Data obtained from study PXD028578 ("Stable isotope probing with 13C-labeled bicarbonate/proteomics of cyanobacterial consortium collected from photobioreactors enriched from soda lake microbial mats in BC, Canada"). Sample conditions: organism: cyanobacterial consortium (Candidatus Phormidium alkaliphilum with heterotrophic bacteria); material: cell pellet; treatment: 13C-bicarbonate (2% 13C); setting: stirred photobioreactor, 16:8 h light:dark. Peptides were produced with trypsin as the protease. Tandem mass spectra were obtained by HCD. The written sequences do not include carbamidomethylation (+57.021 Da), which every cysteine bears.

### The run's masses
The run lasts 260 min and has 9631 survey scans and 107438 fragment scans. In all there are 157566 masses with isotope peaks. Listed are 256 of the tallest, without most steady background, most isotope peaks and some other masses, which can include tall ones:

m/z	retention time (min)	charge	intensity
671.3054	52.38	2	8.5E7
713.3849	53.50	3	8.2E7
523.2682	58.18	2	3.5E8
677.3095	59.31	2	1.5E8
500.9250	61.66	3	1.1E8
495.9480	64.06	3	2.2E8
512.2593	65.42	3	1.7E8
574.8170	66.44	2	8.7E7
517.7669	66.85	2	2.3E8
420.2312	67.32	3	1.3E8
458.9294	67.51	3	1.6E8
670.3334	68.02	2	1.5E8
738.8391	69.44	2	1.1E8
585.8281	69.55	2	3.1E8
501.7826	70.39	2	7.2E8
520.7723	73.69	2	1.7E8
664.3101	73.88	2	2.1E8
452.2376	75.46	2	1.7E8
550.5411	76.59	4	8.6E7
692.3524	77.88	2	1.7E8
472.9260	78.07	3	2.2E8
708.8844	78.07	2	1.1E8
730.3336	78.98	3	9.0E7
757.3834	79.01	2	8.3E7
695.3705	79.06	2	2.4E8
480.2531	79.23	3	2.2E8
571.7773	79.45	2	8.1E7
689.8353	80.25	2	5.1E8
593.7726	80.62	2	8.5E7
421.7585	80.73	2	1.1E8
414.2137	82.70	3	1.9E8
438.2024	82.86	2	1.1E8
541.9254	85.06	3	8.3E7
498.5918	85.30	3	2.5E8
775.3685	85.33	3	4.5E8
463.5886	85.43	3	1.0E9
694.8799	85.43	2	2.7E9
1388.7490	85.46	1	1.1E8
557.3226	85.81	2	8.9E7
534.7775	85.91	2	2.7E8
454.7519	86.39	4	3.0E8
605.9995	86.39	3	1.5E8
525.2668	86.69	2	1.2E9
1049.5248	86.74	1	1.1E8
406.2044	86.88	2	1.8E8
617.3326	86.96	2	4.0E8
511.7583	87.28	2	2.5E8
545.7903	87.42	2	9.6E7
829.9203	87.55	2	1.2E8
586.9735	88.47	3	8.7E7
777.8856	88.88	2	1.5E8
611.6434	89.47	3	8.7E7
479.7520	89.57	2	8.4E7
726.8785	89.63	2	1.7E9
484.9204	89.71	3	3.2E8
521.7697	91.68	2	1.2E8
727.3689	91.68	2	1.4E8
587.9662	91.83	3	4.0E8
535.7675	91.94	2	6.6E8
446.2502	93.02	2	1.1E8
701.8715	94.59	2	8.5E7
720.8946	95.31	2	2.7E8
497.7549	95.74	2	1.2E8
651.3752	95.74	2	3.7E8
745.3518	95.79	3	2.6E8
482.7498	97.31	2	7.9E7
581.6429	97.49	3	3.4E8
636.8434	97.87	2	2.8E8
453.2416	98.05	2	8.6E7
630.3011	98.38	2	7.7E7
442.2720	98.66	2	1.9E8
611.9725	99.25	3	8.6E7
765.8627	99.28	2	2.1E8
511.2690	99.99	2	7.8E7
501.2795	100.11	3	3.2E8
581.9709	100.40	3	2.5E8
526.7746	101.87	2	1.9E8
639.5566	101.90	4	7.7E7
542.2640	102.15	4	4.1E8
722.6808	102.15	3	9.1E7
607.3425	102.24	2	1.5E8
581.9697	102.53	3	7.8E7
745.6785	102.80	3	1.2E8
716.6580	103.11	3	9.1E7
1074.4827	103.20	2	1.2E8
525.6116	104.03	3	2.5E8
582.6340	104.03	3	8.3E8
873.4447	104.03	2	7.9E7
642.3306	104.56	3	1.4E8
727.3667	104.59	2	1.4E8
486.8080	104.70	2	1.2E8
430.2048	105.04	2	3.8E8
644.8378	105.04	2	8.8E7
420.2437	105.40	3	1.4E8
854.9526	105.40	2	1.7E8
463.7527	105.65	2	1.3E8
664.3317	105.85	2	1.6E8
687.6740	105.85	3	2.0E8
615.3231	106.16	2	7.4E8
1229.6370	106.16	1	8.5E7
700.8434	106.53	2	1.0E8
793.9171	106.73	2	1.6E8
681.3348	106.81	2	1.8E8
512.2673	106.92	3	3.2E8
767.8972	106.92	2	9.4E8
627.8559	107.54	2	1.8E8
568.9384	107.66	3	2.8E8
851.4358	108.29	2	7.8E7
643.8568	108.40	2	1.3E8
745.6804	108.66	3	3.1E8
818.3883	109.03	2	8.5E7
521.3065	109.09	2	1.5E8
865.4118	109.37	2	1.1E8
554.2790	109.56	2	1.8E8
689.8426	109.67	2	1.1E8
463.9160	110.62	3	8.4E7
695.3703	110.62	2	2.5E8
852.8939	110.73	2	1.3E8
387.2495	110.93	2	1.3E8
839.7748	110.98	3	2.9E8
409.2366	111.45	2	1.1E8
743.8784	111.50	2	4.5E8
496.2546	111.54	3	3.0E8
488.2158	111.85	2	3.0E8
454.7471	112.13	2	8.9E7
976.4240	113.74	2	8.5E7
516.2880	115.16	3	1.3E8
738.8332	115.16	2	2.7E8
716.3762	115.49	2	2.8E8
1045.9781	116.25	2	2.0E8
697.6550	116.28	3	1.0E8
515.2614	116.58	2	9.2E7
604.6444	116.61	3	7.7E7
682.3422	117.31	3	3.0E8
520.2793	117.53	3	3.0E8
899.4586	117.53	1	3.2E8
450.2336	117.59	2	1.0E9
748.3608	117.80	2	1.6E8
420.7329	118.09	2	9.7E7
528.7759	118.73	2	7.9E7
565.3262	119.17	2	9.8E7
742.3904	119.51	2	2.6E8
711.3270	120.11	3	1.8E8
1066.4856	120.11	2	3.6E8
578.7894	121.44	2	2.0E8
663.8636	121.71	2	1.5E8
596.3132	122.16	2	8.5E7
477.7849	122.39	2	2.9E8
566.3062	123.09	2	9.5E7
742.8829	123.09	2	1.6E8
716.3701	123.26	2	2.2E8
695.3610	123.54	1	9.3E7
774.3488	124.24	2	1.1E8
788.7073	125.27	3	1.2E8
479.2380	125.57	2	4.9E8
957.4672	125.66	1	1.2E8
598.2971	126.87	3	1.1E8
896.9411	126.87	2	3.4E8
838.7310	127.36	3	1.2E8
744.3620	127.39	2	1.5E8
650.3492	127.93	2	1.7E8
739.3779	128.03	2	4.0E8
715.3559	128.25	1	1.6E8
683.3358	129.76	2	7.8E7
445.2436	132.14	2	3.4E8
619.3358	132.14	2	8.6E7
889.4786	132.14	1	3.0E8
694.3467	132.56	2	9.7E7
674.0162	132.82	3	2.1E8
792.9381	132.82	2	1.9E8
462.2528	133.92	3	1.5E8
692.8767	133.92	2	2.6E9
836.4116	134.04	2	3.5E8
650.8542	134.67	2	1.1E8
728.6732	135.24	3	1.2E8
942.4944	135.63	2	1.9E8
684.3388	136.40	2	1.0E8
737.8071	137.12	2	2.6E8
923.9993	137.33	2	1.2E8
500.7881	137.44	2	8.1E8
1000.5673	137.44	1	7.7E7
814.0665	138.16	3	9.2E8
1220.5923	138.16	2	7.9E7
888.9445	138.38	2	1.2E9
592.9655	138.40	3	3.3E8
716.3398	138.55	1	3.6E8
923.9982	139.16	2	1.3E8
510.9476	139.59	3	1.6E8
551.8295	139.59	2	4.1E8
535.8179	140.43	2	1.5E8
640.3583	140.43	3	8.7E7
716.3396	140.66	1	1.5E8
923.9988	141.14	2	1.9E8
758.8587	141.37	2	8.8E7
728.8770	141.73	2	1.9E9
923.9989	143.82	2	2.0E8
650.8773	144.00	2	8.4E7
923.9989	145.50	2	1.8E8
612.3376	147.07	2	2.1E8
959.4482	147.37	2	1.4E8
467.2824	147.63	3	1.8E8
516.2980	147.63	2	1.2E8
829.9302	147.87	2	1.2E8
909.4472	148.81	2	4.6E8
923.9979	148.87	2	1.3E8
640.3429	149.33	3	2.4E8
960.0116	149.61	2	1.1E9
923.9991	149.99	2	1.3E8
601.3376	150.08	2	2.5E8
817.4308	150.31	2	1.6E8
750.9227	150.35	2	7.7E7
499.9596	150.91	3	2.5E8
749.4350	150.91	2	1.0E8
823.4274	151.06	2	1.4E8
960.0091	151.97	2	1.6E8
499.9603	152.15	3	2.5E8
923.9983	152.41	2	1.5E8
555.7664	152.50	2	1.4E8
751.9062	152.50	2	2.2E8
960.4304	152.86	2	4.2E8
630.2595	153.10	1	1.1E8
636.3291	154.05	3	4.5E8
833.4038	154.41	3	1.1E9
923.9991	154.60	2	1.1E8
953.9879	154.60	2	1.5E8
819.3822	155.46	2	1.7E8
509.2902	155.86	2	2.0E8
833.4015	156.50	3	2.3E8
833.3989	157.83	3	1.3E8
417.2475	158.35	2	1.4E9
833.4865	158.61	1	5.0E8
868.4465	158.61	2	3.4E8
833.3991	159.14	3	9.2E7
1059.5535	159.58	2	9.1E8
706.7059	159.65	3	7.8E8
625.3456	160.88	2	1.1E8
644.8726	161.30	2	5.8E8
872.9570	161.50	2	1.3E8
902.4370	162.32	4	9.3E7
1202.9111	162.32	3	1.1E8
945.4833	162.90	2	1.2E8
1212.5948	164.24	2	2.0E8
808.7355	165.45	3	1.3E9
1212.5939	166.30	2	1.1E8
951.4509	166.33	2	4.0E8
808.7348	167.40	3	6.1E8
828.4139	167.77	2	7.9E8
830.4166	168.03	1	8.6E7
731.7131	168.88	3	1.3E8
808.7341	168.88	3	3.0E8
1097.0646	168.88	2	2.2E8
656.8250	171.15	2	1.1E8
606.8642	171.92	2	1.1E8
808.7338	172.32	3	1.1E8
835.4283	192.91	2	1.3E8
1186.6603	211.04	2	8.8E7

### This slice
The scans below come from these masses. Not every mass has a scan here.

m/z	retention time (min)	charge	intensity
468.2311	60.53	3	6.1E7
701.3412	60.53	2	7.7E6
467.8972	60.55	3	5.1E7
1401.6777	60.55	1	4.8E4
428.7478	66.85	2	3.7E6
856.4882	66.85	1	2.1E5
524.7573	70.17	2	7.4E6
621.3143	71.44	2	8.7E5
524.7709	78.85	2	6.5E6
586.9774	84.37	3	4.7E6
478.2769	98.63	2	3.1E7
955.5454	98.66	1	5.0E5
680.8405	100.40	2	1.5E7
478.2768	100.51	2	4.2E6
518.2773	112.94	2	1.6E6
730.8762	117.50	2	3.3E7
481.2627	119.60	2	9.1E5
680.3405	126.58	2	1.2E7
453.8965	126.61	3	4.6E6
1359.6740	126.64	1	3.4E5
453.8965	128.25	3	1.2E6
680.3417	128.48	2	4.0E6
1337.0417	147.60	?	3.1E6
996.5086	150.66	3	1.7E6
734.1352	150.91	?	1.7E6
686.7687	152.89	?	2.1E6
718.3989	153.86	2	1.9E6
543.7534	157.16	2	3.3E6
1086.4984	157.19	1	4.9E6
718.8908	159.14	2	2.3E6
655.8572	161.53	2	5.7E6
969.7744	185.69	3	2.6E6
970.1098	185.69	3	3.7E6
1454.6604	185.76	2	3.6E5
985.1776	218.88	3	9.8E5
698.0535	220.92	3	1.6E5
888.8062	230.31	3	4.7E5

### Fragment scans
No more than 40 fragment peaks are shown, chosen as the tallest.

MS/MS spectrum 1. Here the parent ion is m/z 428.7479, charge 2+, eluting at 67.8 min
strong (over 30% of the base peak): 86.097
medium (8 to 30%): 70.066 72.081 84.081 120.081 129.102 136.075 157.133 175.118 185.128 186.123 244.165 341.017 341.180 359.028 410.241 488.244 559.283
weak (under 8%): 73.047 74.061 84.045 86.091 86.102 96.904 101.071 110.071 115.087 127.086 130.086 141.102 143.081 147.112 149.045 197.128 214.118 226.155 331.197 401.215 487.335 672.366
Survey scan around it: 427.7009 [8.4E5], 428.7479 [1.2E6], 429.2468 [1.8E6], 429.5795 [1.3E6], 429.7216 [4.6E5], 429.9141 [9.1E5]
Hits: {"IAIASPER": "99%"}
Assignments: 175.118 (y1); 401.215 (y3); 488.244 (y4); 559.283 (y5); 672.366 (y6); 185.128 (b2); 157.133 (a2); 70.066 (imm(P)); 84.045 (imm(E-H2O)); 86.097 (imm(L/I))

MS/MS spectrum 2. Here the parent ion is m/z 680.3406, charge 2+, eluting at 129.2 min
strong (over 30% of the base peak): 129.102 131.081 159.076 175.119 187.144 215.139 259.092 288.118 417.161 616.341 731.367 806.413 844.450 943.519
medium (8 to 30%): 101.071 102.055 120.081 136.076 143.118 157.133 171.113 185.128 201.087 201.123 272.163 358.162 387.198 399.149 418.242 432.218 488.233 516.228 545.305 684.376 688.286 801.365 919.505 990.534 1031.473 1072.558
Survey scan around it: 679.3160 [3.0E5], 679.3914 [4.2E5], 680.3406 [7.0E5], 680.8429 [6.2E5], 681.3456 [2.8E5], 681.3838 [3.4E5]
Hits: {"SAEEVIDALQER": "99%"}
Assignments: 175.119 (y1); 432.218 (y3); 545.305 (y4); 616.341 (y5); 731.367 (y6); 844.450 (y7); 943.519 (y8); 1072.558 (y9); 159.076 (b2); 288.118 (b3); 417.161 (b4); 516.228 (b5); 399.149 (b4-H2O); 131.081 (a2); 488.233 (a5); 157.133 (int AL-CO); 185.128 (int AL); 201.087 (int AE); 259.092 (int EE); 358.162 (int EEV); 101.071 (imm(Q)); 102.055 (imm(E))

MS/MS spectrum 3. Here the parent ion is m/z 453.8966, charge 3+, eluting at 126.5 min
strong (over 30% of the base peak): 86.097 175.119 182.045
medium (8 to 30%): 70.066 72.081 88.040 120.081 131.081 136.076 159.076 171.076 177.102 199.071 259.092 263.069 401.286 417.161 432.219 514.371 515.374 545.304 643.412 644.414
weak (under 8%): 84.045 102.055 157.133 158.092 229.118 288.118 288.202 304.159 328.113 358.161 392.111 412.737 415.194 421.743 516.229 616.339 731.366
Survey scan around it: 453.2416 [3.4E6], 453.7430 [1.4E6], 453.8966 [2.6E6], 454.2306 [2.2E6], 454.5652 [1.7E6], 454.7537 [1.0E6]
Same neutral mass as scan 2, in a different charge state, but 3 min earlier. Recurring here: scan 2's b3, b4, b5, y1, y3, y4, y5 and y6.
Hits: {"SAEEVIDALQER": "99%"}
Assignments: 175.119 (y1); 304.159 (y2); 432.219 (y3); 545.304 (y4); 616.339 (y5); 731.366 (y6); 159.076 (b2); 288.118 (b3); 417.161 (b4); 516.229 (b5); 158.092 (y1-NH3); 415.194 (y3-NH3); 131.081 (a2); 229.118 (int EV); 259.092 (int EE); 358.161 (int EEV); 72.081 (imm(V)); 84.045 (imm(E-H2O)); 86.097 (imm(L/I)); 88.040 (imm(D)); 102.055 (imm(E))
Likely co-fragmented peptide: DM(ox)EIILR, 2+, precursor 453.24. Ions: 263.069 (b2); 288.202 (y2); 392.111 (b3); 401.286 (y3); 514.371 (y4); 643.412 (y5)

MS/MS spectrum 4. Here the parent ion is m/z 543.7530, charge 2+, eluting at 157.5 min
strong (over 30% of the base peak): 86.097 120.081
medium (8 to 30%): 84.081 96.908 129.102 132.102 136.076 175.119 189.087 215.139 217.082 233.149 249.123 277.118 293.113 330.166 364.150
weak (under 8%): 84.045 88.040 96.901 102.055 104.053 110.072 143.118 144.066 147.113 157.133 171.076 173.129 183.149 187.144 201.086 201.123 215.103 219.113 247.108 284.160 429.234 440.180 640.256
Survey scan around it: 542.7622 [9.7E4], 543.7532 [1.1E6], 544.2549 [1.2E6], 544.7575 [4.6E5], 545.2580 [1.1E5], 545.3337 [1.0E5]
Hits: {"FEYEAVDTL": "98%"}
Assignments: 132.102 (y1); 233.149 (y2); 277.118 (b2); 440.180 (b3); 640.256 (b5); 215.139 (y2-H2O); 330.166 (y3-H2O); 429.234 (y4-H2O); 249.123 (a2); 189.087 (int DT-CO); 201.086 (int EA); 215.103 (int VD); 217.082 (int DT); 293.113 (int EY); 364.150 (int YEA); 84.045 (imm(E-H2O)); 86.097 (imm(L/I)); 88.040 (imm(D)); 102.055 (imm(E)); 120.081 (imm(F)); 136.076 (imm(Y))

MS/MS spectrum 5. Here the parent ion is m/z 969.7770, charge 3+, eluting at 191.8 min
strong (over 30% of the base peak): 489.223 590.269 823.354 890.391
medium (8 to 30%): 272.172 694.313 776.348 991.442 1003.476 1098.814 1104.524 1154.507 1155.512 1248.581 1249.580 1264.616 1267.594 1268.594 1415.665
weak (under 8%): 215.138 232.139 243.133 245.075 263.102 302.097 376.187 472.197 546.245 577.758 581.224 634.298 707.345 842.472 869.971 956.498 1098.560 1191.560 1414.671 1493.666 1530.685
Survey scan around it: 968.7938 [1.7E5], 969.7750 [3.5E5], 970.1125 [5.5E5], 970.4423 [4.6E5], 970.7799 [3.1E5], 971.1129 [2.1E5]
Hits: {"NDVDHLEPAYLFDEGSTINWTPCGR selected as M+1": "99%"}
Assignments: 232.139 (y2); 489.223 (y4); 590.269 (y5); 776.348 (y6); 890.391 (y7); 1003.476 (y8); 1104.524 (y9); 1191.560 (y10); 1248.581 (y11); 581.224 (b5); 694.313 (b6); 823.354 (b7); 991.442 (b9); 1154.507 (b10); 577.758 (b10++); 1267.594 (b11); 634.298 (b11++); 1414.671 (b12); 472.197 (y4-NH3); 1249.580 (b11-H2O); 215.138 (int TI); 243.133 (int LE); 245.075 (int DE); 263.102 (int FD); 302.097 (int DEG); 376.187 (int LFD); 1155.512 (b10 isotope); 1268.594 (b11 isotope); 1415.665 (b12 isotope)

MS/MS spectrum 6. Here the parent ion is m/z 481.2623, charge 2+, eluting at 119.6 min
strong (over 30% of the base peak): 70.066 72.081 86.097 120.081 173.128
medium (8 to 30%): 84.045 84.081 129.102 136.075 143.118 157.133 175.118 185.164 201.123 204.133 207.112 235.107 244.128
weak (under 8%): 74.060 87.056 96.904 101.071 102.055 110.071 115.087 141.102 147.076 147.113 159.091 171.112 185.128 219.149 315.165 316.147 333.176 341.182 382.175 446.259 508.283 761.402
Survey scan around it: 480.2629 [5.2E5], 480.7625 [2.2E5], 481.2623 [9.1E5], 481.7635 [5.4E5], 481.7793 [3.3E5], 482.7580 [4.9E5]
Hits: {"SLSDIIEGK": "99%"}
Assignments: 147.113 (y1); 204.133 (y2); 333.176 (y3); 446.259 (y4); 761.402 (y7); 201.123 (b2); 129.102 (y1-H2O); 315.165 (y3-H2O); 316.147 (y3-NH3); 173.128 (a2); 84.045 (imm(E-H2O)); 84.081 (imm(K-NH3)); 86.097 (imm(L/I)); 102.055 (imm(E))

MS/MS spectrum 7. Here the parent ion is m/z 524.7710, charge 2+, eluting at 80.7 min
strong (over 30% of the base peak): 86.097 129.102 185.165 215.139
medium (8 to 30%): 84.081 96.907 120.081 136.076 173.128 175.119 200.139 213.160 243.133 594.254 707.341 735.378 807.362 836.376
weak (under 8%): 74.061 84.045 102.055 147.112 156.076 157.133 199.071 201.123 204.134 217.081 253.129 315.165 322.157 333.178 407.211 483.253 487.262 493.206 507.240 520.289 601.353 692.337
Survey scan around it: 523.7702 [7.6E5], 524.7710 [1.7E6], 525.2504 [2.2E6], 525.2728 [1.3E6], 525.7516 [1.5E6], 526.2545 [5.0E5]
Hits: {"VLELTCEGK": "99%"}
Assignments: 147.112 (y1); 204.134 (y2); 333.178 (y3); 493.206 (y4); 594.254 (y5); 707.341 (y6); 836.376 (y7); 213.160 (b2); 129.102 (y1-H2O); 315.165 (y3-H2O); 185.165 (a2); 215.139 (int LT); 243.133 (int LE); 74.061 (imm(T)); 84.045 (imm(E-H2O)); 84.081 (imm(K-NH3)); 86.097 (imm(L/I)); 102.055 (imm(E))

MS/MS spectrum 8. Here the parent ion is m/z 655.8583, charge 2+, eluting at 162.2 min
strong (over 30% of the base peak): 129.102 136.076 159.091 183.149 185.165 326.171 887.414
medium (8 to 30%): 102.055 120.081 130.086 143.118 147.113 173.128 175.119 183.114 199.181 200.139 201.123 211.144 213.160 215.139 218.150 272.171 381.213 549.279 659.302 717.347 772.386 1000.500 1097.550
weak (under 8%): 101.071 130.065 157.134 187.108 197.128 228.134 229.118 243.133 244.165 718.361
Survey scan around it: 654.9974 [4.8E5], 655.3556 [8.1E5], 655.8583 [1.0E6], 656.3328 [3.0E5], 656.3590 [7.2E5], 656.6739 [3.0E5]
Hits: {"VIPIDIYDYAK selected as M+1": "99%"}
Assignments: 147.113 (y1); 218.150 (y2); 381.213 (y3); 659.302 (y5); 772.386 (y6); 887.414 (y7); 1000.500 (y8); 1097.550 (y9); 549.279 (y9++); 213.160 (b2); 129.102 (y1-H2O); 130.086 (y1-NH3); 200.139 (y2-H2O); 201.123 (y2-NH3); 185.165 (a2); 183.149 (int IP-CO); 211.144 (int IP); 229.118 (int ID); 326.171 (int PID); 717.347 (int PIDIYD); 136.076 (imm(Y))

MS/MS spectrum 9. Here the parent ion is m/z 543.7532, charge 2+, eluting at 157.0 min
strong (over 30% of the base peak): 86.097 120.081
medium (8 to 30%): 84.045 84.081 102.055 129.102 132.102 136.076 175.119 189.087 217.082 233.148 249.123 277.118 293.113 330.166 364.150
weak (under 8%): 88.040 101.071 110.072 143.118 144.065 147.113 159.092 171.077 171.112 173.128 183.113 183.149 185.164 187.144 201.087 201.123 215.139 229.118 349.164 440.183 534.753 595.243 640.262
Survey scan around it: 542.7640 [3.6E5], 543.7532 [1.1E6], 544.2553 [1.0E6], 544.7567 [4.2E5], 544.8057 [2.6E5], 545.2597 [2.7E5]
The same precursor as scan 4. The peaks in common include that scan's b2, b3, b5, y1 and y2.
Hits: {"FEYEAVDTL": "99%"}
Assignments: 132.102 (y1); 233.148 (y2); 277.118 (b2); 440.183 (b3); 640.262 (b5); 215.139 (y2-H2O); 330.166 (y3-H2O); 249.123 (a2); 534.753 (precursor-H2O++); 143.118 (int AV-CO); 171.112 (int AV); 189.087 (int DT-CO); 201.087 (int EA); 217.082 (int DT); 293.113 (int EY); 364.150 (int YEA); 84.045 (imm(E-H2O)); 86.097 (imm(L/I)); 88.040 (imm(D)); 102.055 (imm(E)); 120.081 (imm(F)); 136.076 (imm(Y))

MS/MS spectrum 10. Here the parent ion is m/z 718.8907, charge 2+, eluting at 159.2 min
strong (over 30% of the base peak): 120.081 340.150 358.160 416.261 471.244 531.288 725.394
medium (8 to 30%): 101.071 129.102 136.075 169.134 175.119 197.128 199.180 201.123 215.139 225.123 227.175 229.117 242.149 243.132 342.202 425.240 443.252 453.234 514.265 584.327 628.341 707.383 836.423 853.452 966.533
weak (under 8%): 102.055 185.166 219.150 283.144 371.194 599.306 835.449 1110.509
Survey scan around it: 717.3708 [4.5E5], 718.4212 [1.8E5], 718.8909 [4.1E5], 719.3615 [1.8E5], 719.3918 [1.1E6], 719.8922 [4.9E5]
Hits: {"ELDILQPPN(deam)GLAR": "98%"}
Assignments: 175.119 (y1); 416.261 (y4); 531.288 (y5); 628.341 (y6); 725.394 (y7); 853.452 (y8); 966.533 (y9); 243.132 (b2); 358.160 (b3); 471.244 (b4); 584.327 (b5); 514.265 (y5-NH3); 836.423 (y8-NH3); 225.123 (b2-H2O); 340.150 (b3-H2O); 453.234 (b4-H2O); 102.055 (a1); 215.139 (a2); 443.252 (a4); 199.180 (int IL-CO); 201.123 (int LD-CO); 227.175 (int IL); 229.117 (int LD); 242.149 (int LQ); 342.202 (int LDI); 101.071 (imm(Q))

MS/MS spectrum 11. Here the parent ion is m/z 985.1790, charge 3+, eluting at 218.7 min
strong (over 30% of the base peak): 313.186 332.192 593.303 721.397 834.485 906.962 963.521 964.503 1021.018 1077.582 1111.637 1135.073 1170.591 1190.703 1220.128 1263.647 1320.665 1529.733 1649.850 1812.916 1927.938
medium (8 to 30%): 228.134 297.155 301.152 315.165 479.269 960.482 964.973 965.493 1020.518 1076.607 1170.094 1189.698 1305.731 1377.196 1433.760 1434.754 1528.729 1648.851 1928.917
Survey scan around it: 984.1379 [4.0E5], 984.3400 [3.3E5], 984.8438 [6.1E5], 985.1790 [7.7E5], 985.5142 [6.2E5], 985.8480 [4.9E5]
Hits: {"AQINSVADLLDYSQ(deam)EDLLEIKNFGQK selected as M+1": "90%"}
Assignments: 332.192 (y3); 479.269 (y4); 593.303 (y5); 297.155 (y5++); 721.397 (y6); 834.485 (y7); 963.521 (y8); 1076.607 (y9); 1189.698 (y10); 1433.760 (y12); 1649.850 (y14); 1812.916 (y15); 906.962 (y15++); 1927.938 (y16); 1021.018 (y17++); 1135.073 (y19++); 1170.591 (y20++); 1220.128 (y21++); 1263.647 (y22++); 1320.665 (y23++); 1377.196 (y24++); 313.186 (b3); 315.165 (y3-NH3); 228.134 (int IN); 301.152 (int NSV); 1190.703 (y10 isotope); 1434.754 (y12 isotope)

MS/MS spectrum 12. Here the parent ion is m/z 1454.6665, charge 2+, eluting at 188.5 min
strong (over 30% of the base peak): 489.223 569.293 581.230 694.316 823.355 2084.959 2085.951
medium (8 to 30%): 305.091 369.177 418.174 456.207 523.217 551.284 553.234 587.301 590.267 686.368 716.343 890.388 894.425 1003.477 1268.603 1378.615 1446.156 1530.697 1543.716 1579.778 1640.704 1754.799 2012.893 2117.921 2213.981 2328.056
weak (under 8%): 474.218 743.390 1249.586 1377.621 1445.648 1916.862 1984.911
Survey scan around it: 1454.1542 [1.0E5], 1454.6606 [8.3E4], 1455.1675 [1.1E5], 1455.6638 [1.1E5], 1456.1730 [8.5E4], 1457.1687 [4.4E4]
Hits: {"NDVDHLEPAYLFDEGSTINWTPCGR selected as M+2": "45%", "NDVDHLEPAYLFDEGSTIN(deam)WTPCGR selected as M+1": "40%"}
Assignments (best match): 489.223 (y4); 590.267 (y5); 890.388 (y7); 1003.477 (y8); 1377.621 (y12); 581.230 (b5); 694.316 (b6); 823.355 (b7); 1249.586 (b11-H2O); 1640.704 (b14-H2O); 553.234 (a5); 1378.615 (y12 isotope)

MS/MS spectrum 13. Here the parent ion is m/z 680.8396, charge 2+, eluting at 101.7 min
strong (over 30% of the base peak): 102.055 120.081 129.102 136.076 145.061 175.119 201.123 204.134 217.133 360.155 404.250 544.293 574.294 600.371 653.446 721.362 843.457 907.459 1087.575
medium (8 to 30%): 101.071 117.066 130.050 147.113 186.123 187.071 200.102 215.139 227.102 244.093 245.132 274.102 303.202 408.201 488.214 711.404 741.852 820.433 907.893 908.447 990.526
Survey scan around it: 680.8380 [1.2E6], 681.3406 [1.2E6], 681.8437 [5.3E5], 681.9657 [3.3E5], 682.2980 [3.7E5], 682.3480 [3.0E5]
Hits: {"TGDPFDQPVTVGK": "99%"}
Assignments: 147.113 (y1); 204.134 (y2); 303.202 (y3); 404.250 (y4); 600.371 (y6); 843.457 (y8); 990.526 (y9); 1087.575 (y10); 544.293 (y10++); 274.102 (b3); 129.102 (y1-H2O); 186.123 (y2-H2O); 711.404 (y7-NH3); 360.155 (int DPF); 488.214 (int PFDQ); 101.071 (imm(Q)); 120.081 (imm(F))

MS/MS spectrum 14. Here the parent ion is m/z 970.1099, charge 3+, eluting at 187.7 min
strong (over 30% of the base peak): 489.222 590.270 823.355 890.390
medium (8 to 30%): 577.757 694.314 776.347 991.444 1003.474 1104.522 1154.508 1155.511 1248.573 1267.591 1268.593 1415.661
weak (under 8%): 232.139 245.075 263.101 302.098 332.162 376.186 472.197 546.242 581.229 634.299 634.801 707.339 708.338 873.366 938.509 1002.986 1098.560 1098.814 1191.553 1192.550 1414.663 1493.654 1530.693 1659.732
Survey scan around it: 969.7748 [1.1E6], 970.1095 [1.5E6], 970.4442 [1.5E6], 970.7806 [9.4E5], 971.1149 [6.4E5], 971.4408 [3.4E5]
Hits: {"NDVDHLEPAYLFDEGSTINWTPCGR selected as M+2": "99%"}
Assignments: 232.139 (y2); 489.222 (y4); 590.270 (y5); 776.347 (y6); 890.390 (y7); 1003.474 (y8); 1104.522 (y9); 1191.553 (y10); 1248.573 (y11); 581.229 (b5); 694.314 (b6); 823.355 (b7); 991.444 (b9); 1154.508 (b10); 577.757 (b10++); 1267.591 (b11); 634.299 (b11++); 1414.663 (b12); 472.197 (y4-NH3); 873.366 (y7-NH3); 245.075 (int DE); 263.101 (int FD); 302.098 (int DEG); 332.162 (int PAY); 376.186 (int LFD); 707.339 (int PAYLFD); 634.801 (b11++ isotope); 708.338 (int PAYLFD isotope); 1155.511 (b10 isotope); 1192.550 (y10 isotope); 1268.593 (b11 isotope); 1415.661 (b12 isotope)

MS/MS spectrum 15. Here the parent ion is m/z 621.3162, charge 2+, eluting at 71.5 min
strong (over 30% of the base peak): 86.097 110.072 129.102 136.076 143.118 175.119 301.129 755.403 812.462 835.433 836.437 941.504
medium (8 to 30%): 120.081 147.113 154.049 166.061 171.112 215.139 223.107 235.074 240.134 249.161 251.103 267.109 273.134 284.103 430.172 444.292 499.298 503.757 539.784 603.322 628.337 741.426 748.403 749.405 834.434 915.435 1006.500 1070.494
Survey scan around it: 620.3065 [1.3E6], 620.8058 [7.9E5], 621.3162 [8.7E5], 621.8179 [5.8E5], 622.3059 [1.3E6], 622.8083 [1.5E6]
Hits: {"YHEALELNPR": "99%"}
Assignments: 175.119 (y1); 499.298 (y4); 628.337 (y5); 741.426 (y6); 812.462 (y7); 941.504 (y8); 539.784 (y9++); 301.129 (b2); 430.172 (b3); 273.134 (a2); 267.109 (int HE); 86.097 (imm(L/I)); 110.072 (imm(H)); 136.076 (imm(Y))

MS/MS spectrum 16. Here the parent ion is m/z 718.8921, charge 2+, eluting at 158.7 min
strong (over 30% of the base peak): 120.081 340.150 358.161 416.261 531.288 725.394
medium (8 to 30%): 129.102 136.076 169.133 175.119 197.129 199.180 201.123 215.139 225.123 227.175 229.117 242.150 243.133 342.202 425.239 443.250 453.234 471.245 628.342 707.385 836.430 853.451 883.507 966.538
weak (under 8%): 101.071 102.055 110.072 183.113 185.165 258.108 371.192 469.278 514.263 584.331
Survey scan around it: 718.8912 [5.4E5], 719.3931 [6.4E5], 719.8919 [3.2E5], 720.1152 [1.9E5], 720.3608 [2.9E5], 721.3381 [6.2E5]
The same precursor as scan 10. The peaks in common include scan 10's b5, y1, y4, y5, y6, y7, y8 and y9.
Hits: {"ELDILQPPN(deam)GLAR": "99%"}
Assignments: 175.119 (y1); 416.261 (y4); 531.288 (y5); 628.342 (y6); 725.394 (y7); 853.451 (y8); 966.538 (y9); 243.133 (b2); 358.161 (b3); 471.245 (b4); 584.331 (b5); 514.263 (y5-NH3); 836.430 (y8-NH3); 225.123 (b2-H2O); 340.150 (b3-H2O); 453.234 (b4-H2O); 102.055 (a1); 215.139 (a2); 443.250 (a4); 199.180 (int IL-CO); 201.123 (int LD-CO); 227.175 (int IL); 229.117 (int LD); 242.150 (int LQ); 342.202 (int LDI); 101.071 (imm(Q))

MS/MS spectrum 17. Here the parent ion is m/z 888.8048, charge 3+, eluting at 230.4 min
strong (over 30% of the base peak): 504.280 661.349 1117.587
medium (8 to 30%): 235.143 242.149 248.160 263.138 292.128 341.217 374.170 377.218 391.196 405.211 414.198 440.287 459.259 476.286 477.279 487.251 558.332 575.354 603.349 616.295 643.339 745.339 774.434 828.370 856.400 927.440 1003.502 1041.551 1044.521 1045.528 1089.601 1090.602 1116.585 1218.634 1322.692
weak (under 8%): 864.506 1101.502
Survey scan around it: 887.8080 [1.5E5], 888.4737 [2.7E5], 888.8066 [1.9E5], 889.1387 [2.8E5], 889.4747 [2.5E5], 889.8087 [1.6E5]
Hits: {"VYAGLVPFEIEETVLDNLPSTQTK selected as M+1": "90%"}
Assignments: 248.160 (y2); 661.349 (y6); 774.434 (y7); 1003.502 (y9); 1116.585 (y10); 263.138 (b2); 391.196 (b4); 504.280 (b5); 603.349 (b6); 1089.601 (b10); 1218.634 (b11); 459.259 (y4-H2O); 643.339 (y6-H2O); 235.143 (a2); 476.286 (a5); 575.354 (a6); 242.149 (int AGL); 292.128 (int YAG); 341.217 (int AGLV); 374.170 (int PFE); 405.211 (int YAGL); 414.198 (int PSTQ); 487.251 (int PFEI); 616.295 (int PFEIE); 745.339 (int PFEIEE); 1090.602 (b10 isotope); 1117.587 (y10 isotope)

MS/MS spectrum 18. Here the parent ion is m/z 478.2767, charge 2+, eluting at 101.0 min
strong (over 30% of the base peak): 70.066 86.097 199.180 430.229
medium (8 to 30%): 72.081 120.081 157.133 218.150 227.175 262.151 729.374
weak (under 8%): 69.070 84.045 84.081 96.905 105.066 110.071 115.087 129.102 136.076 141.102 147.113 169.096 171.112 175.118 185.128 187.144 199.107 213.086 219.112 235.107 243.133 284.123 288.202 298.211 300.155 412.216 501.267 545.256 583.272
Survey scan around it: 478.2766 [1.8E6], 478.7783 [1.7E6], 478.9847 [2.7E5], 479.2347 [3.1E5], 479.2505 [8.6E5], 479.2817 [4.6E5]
Hits: {"LIAIDPDAK": "99%"}
Assignments: 147.113 (y1); 218.150 (y2); 430.229 (y4); 545.256 (y5); 729.374 (y7); 227.175 (b2); 298.211 (b3); 129.102 (y1-H2O); 412.216 (y4-H2O); 199.180 (a2); 157.133 (int IA-CO); 185.128 (int IA); 213.086 (int DP); 284.123 (int PDA); 300.155 (int AID); 70.066 (imm(P)); 84.081 (imm(K-NH3)); 86.097 (imm(L/I))

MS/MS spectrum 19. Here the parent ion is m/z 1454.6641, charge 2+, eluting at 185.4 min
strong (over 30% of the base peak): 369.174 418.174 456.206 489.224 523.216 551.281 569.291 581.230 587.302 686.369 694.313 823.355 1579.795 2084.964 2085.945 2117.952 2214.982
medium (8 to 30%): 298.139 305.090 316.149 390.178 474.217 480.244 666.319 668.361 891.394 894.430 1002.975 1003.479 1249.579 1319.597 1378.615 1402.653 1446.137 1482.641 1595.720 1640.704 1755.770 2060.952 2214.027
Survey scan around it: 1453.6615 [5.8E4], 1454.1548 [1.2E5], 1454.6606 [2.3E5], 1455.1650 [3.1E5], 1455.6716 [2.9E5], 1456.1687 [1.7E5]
Hits: {"NDVDHLEPAYLFDEGSTIN(deam)WTPCGR selected as M+1": "85%"}
Assignments: 489.224 (y4); 891.394 (y7); 1249.579 (y11); 1378.615 (y12); 1640.704 (y14); 2084.964 (y18); 581.230 (b5); 694.313 (b6); 823.355 (b7); 666.319 (a6); 298.139 (int EPA)

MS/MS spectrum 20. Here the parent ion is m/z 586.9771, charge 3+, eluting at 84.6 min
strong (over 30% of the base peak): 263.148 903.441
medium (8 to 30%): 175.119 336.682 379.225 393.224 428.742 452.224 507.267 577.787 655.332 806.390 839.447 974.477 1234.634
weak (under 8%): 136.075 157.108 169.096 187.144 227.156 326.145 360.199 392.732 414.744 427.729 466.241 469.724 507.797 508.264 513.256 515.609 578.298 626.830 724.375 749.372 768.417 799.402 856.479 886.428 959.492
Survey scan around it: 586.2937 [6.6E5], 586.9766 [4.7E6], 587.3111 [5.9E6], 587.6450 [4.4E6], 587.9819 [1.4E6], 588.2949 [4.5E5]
Hits: {"RRPDFIAPGGNAFGQR": "99%"}
Assignments: 175.119 (y1); 360.199 (y3); 507.267 (y4); 578.298 (y5); 749.372 (y7); 806.390 (y8); 903.441 (y9); 452.224 (y9++); 974.477 (y10); 1234.634 (y12); 157.108 (b2++); 263.148 (b4++); 336.682 (b5++); 393.224 (b6++); 856.479 (b7); 428.742 (b7++); 626.830 (b12++); 508.264 (b4-NH3); 655.332 (b5-NH3); 768.417 (b6-NH3); 839.447 (b7-NH3); 169.096 (int AP); 326.145 (int PGGN)

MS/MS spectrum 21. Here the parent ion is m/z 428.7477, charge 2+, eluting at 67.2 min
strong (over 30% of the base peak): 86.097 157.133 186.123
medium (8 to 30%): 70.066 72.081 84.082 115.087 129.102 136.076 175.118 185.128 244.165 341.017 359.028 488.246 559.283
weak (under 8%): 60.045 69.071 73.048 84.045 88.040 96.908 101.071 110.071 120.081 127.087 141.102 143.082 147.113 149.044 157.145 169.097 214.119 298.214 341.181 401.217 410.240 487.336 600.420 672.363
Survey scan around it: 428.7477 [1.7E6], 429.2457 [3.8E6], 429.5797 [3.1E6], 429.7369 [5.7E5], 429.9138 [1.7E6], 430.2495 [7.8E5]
The same precursor as scan 1. The peaks in common include that scan's b2, y1, y3, y4, y5 and y6.
Hits: {"IAIASPER": "99%"}
Assignments: 175.118 (y1); 401.217 (y3); 488.246 (y4); 559.283 (y5); 672.363 (y6); 185.128 (b2); 298.214 (b3); 157.133 (a2); 60.045 (imm(S)); 70.066 (imm(P)); 84.045 (imm(E-H2O)); 86.097 (imm(L/I))

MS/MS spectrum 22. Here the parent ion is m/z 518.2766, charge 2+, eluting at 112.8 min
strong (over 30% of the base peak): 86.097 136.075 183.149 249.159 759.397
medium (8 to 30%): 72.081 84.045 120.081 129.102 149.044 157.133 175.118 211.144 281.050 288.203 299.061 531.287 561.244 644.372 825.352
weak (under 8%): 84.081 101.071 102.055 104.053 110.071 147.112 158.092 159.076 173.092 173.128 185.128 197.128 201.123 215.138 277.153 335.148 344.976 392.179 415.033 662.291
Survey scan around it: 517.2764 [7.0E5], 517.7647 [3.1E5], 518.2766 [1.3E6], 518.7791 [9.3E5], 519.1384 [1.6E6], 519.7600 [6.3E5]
Hits: {"YIDLNEIR": "99%"}
Assignments: 175.118 (y1); 288.203 (y2); 531.287 (y4); 644.372 (y5); 759.397 (y6); 277.153 (b2); 392.179 (b3); 158.092 (y1-NH3); 249.159 (a2); 84.045 (imm(E-H2O)); 86.097 (imm(L/I)); 102.055 (imm(E)); 136.075 (imm(Y))

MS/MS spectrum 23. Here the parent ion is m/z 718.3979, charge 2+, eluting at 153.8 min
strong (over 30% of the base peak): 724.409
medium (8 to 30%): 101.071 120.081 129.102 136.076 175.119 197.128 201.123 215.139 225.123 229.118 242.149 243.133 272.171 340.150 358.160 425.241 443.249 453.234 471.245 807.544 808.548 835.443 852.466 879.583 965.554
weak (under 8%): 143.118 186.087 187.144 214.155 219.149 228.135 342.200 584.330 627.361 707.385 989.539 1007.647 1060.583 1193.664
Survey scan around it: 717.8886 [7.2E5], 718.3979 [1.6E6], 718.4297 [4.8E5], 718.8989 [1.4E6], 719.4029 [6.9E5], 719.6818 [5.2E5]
Compared with scan 10, the neutral mass is about 0.99 Da lighter. The peaks in common include that scan's b2, b3, b4, b5 and y1. Moved by the same mass: that scan's y6 to 627.361, y7 to 724.409, y8 to 852.466, y9 to 965.554.
Hits: {"ELDILQPPNGLAR": "99%"}
Assignments: 175.119 (y1); 627.361 (y6); 724.409 (y7); 852.466 (y8); 965.554 (y9); 1193.664 (y11); 243.133 (b2); 358.160 (b3); 471.245 (b4); 584.330 (b5); 707.385 (y7-NH3); 835.443 (y8-NH3); 225.123 (b2-H2O); 340.150 (b3-H2O); 453.234 (b4-H2O); 215.139 (a2); 443.249 (a4); 201.123 (int LD-CO); 214.155 (int LQ-CO); 229.118 (int LD); 242.149 (int LQ); 342.200 (int LDI); 101.071 (imm(Q))

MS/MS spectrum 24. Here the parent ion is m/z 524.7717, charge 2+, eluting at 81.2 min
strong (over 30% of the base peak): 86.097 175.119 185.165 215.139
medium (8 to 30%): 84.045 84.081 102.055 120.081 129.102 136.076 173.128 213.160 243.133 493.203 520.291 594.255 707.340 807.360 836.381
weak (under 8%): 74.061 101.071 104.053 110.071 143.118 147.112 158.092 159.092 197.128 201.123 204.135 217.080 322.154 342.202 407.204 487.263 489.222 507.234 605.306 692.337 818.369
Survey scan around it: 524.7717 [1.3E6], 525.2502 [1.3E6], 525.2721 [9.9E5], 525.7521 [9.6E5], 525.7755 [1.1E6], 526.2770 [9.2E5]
The same precursor as scan 7. The peaks in common include that scan's b2, y1, y2, y4, y5, y6 and y7.
Hits: {"VLELTCEGK": "99%"}
Assignments: 147.112 (y1); 204.135 (y2); 493.203 (y4); 594.255 (y5); 707.340 (y6); 836.381 (y7); 213.160 (b2); 342.202 (b3); 129.102 (y1-H2O); 818.369 (y7-H2O); 185.165 (a2); 197.128 (int LT-H2O); 215.139 (int LT); 243.133 (int LE); 74.061 (imm(T)); 84.045 (imm(E-H2O)); 84.081 (imm(K-NH3)); 86.097 (imm(L/I)); 102.055 (imm(E))

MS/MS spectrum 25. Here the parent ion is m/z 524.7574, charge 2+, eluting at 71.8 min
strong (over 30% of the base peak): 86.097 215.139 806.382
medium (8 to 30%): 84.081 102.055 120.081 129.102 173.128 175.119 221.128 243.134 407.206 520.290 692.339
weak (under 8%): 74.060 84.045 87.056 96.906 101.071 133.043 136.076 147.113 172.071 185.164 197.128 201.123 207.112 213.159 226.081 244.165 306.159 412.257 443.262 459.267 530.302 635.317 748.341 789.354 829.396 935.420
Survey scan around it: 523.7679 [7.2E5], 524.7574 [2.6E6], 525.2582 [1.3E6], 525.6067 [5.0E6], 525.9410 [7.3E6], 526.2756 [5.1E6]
Hits: {"LENGEISMR": "99%"}
Assignments: 175.119 (y1); 306.159 (y2); 635.317 (y5); 692.339 (y6); 806.382 (y7); 935.420 (y8); 243.134 (b2); 789.354 (y7-NH3); 215.139 (a2); 172.071 (int NG); 173.128 (int IS-CO); 201.123 (int IS); 84.045 (imm(E-H2O)); 86.097 (imm(L/I)); 87.056 (imm(N)); 102.055 (imm(E))

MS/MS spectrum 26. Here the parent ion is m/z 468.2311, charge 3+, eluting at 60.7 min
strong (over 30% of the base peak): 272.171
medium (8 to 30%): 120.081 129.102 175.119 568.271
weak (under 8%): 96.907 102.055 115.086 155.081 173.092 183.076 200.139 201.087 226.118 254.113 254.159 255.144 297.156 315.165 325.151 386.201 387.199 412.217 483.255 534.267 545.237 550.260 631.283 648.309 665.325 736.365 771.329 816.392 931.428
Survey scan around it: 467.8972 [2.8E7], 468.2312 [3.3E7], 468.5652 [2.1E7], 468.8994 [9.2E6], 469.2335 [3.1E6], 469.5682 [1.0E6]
Hits: {"EAAAKDPANFDPR selected as M+1": "99%"}
Assignments: 175.119 (y1); 272.171 (y2); 387.199 (y3); 534.267 (y4); 648.309 (y5); 816.392 (y7); 931.428 (y8); 201.087 (b2); 254.159 (y2-H2O); 255.144 (y2-NH3); 631.283 (y5-NH3); 183.076 (b2-H2O); 254.113 (b3-H2O); 325.151 (b4-H2O); 568.271 (b6-H2O); 665.325 (b7-H2O); 736.365 (b8-H2O); 102.055 (a1); 173.092 (a2); 200.139 (int AK); 315.165 (int AKD); 386.201 (int AAKD); 412.217 (int AKDP); 545.237 (int PANFD); 120.081 (imm(F))

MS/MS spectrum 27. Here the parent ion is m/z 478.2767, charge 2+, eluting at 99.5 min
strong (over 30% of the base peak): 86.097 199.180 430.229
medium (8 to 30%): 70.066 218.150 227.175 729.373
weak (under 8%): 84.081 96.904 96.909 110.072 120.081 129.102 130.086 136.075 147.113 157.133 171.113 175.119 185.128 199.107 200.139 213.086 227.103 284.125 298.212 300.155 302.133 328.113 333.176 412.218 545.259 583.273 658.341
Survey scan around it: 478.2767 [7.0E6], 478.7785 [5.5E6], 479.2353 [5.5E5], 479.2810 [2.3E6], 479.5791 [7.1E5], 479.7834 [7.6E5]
The same precursor as scan 18, but 2 min earlier. The peaks in common include that scan's b2, b3, y1, y2, y4, y5 and y7.
Hits: {"LIAIDPDAK": "99%"}
Assignments: 147.113 (y1); 218.150 (y2); 333.176 (y3); 430.229 (y4); 545.259 (y5); 658.341 (y6); 729.373 (y7); 227.175 (b2); 298.212 (b3); 129.102 (y1-H2O); 130.086 (y1-NH3); 200.139 (y2-H2O); 412.218 (y4-H2O); 199.180 (a2); 157.133 (int IA-CO); 185.128 (int IA); 213.086 (int DP); 284.125 (int PDA); 300.155 (int AID); 328.113 (int DPD); 70.066 (imm(P)); 84.081 (imm(K-NH3)); 86.097 (imm(L/I))

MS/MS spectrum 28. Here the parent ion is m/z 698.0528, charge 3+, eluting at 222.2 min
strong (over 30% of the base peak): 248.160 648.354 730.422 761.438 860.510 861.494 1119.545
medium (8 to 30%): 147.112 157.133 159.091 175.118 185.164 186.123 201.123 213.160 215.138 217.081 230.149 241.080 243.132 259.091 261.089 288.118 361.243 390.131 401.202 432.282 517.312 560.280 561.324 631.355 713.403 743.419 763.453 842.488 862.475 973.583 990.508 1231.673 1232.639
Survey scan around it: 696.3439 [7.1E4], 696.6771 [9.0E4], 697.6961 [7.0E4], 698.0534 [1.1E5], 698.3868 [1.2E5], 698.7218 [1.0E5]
Hits: {"KQFINVMEELVLSEAITK": "99%"}
Assignments: 147.112 (y1); 248.160 (y2); 361.243 (y3); 432.282 (y4); 561.324 (y5); 648.354 (y6); 761.438 (y7); 860.510 (y8); 973.583 (y9); 1231.673 (y11); 517.312 (b4); 631.355 (b5); 730.422 (b6); 990.508 (b8); 1119.545 (b9); 560.280 (b9++); 1232.639 (b10); 230.149 (y2-H2O); 743.419 (y7-H2O); 842.488 (y8-H2O); 713.403 (b6-NH3); 185.164 (int LV-CO); 201.123 (int LS); 213.160 (int LV); 215.138 (int IT); 217.081 (int SE); 241.080 (int EE-H2O); 243.132 (int EL); 259.091 (int EE); 261.089 (int ME); 288.118 (int SEA); 390.131 (int MEE); 401.202 (int LSEA)

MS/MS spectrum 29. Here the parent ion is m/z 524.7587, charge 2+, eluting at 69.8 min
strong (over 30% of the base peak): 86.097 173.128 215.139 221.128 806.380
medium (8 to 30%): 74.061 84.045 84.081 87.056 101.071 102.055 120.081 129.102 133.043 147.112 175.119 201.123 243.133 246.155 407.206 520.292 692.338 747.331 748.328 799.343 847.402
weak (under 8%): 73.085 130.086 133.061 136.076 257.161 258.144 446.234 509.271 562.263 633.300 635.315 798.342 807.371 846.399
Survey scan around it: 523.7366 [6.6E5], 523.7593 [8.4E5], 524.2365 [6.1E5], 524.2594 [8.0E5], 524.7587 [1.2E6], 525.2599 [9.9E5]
Same precursor as scan 25, but 2 min earlier. The peaks in common include scan 25's b2, y1, y5, y6 and y7.
Hits: {"LENGEISMR": "99%"}
Assignments: 175.119 (y1); 635.315 (y5); 692.338 (y6); 806.380 (y7); 243.133 (b2); 215.139 (a2); 84.045 (imm(E-H2O)); 86.097 (imm(L/I)); 87.056 (imm(N)); 102.055 (imm(E))

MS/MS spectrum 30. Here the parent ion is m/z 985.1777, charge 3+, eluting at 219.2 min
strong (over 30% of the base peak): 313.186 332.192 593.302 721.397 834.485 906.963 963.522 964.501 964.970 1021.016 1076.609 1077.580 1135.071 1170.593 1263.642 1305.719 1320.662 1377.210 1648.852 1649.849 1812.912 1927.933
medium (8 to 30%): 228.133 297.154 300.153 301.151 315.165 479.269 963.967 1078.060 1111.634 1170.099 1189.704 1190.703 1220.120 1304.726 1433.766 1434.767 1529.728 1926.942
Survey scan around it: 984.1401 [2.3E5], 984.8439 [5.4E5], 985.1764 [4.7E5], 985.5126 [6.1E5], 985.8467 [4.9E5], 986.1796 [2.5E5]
Hits: {"AQINSVADLLDYSQ(deam)EDLLEIKNFGQK selected as M+1": "90%"}
Assignments: 332.192 (y3); 479.269 (y4); 593.302 (y5); 297.154 (y5++); 721.397 (y6); 834.485 (y7); 963.522 (y8); 1076.609 (y9); 1189.704 (y10); 1304.726 (y11); 1433.766 (y12); 1649.849 (y14); 1812.912 (y15); 906.963 (y15++); 1927.933 (y16); 1021.016 (y17++); 1135.071 (y19++); 1170.593 (y20++); 1220.120 (y21++); 1263.642 (y22++); 1320.662 (y23++); 1377.210 (y24++); 313.186 (b3); 315.165 (y3-NH3); 228.133 (int IN); 301.151 (int NSV); 1190.703 (y10 isotope); 1305.719 (y11 isotope); 1434.767 (y12 isotope)

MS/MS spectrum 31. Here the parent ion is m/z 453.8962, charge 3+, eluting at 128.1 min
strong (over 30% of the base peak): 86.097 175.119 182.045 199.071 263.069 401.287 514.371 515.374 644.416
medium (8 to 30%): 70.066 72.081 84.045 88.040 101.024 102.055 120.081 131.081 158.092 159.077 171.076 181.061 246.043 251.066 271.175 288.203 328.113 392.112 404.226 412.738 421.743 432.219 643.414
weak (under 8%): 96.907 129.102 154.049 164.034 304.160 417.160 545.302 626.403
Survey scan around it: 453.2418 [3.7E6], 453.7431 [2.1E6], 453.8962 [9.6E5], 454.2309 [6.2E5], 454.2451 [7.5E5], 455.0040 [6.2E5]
Same neutral mass as scan 2, at another charge. Recurring here: that scan's b2, b4, y1, y3 and y4.
Hits: {"SAEEVIDALQER": "99%"}
Assignments: 175.119 (y1); 304.160 (y2); 432.219 (y3); 545.302 (y4); 159.077 (b2); 417.160 (b4); 158.092 (y1-NH3); 131.081 (a2); 72.081 (imm(V)); 84.045 (imm(E-H2O)); 86.097 (imm(L/I)); 88.040 (imm(D)); 102.055 (imm(E))
Likely co-fragmented peptide: DM(ox)EIILR, 2+, precursor 453.24. Ions: 263.069 (b2); 288.203 (y2); 392.112 (b3); 401.287 (y3); 514.371 (y4); 643.414 (y5)

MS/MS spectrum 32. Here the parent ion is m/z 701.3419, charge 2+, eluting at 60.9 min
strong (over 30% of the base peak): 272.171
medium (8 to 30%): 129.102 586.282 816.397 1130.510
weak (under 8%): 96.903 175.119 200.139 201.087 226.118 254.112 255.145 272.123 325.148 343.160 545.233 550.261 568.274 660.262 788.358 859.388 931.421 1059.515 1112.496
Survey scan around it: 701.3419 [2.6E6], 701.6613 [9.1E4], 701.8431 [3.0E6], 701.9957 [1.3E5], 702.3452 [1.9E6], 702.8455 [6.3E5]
Hits: {"EAAAKDPANFDPR": "99%"}
Assignments: 175.119 (y1); 272.171 (y2); 816.397 (y7); 931.421 (y8); 1059.515 (y9); 201.087 (b2); 272.123 (b3); 343.160 (b4); 586.282 (b6); 1130.510 (b11); 255.145 (y2-NH3); 254.112 (b3-H2O); 325.148 (b4-H2O); 568.274 (b6-H2O); 1112.496 (b11-H2O); 200.139 (int AK); 545.233 (int PANFD)

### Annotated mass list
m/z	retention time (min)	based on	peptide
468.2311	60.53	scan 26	EAAAKDPANFDPR selected as M+1
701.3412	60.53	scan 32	EAAAKDPANFDPR
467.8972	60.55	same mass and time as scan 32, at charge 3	EAAAKDPANFDPR
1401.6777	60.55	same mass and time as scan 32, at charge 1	EAAAKDPANFDPR
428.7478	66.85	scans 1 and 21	IAIASPER
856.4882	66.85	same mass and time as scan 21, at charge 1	IAIASPER
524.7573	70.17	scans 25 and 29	LENGEISMR
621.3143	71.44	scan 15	YHEALELNPR
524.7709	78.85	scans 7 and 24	VLELTCEGK
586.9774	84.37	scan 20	RRPDFIAPGGNAFGQR
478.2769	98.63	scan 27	LIAIDPDAK
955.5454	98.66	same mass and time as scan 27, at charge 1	LIAIDPDAK
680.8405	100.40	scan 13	TGDPFDQPVTVGK
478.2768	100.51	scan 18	LIAIDPDAK
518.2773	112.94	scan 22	YIDLNEIR
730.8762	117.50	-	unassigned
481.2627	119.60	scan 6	SLSDIIEGK
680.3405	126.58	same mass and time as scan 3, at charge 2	SAEEVIDALQER
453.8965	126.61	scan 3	SAEEVIDALQER
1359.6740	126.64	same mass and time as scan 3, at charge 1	SAEEVIDALQER
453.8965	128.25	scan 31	SAEEVIDALQER
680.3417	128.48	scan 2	SAEEVIDALQER
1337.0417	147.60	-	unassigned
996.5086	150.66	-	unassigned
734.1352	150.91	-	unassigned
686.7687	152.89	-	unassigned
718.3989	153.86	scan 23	ELDILQPPNGLAR
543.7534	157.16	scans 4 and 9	FEYEAVDTL
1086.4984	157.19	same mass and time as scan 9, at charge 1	FEYEAVDTL
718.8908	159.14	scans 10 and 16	ELDILQPPN(deam)GLAR
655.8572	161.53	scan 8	VIPIDIYDYAK selected as M+1
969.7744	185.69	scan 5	NDVDHLEPAYLFDEGSTINWTPCGR selected as M+1
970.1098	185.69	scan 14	NDVDHLEPAYLFDEGSTINWTPCGR selected as M+2
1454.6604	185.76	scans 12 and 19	NDVDHLEPAYLFDEGSTIN(deam)WTPCGR selected as M+1
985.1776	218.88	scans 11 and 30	AQINSVADLLDYSQ(deam)EDLLEIKNFGQK selected as M+1
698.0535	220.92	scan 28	KQFINVMEELVLSEAITK
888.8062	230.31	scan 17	VYAGLVPFEIEETVLDNLPSTQTK selected as M+1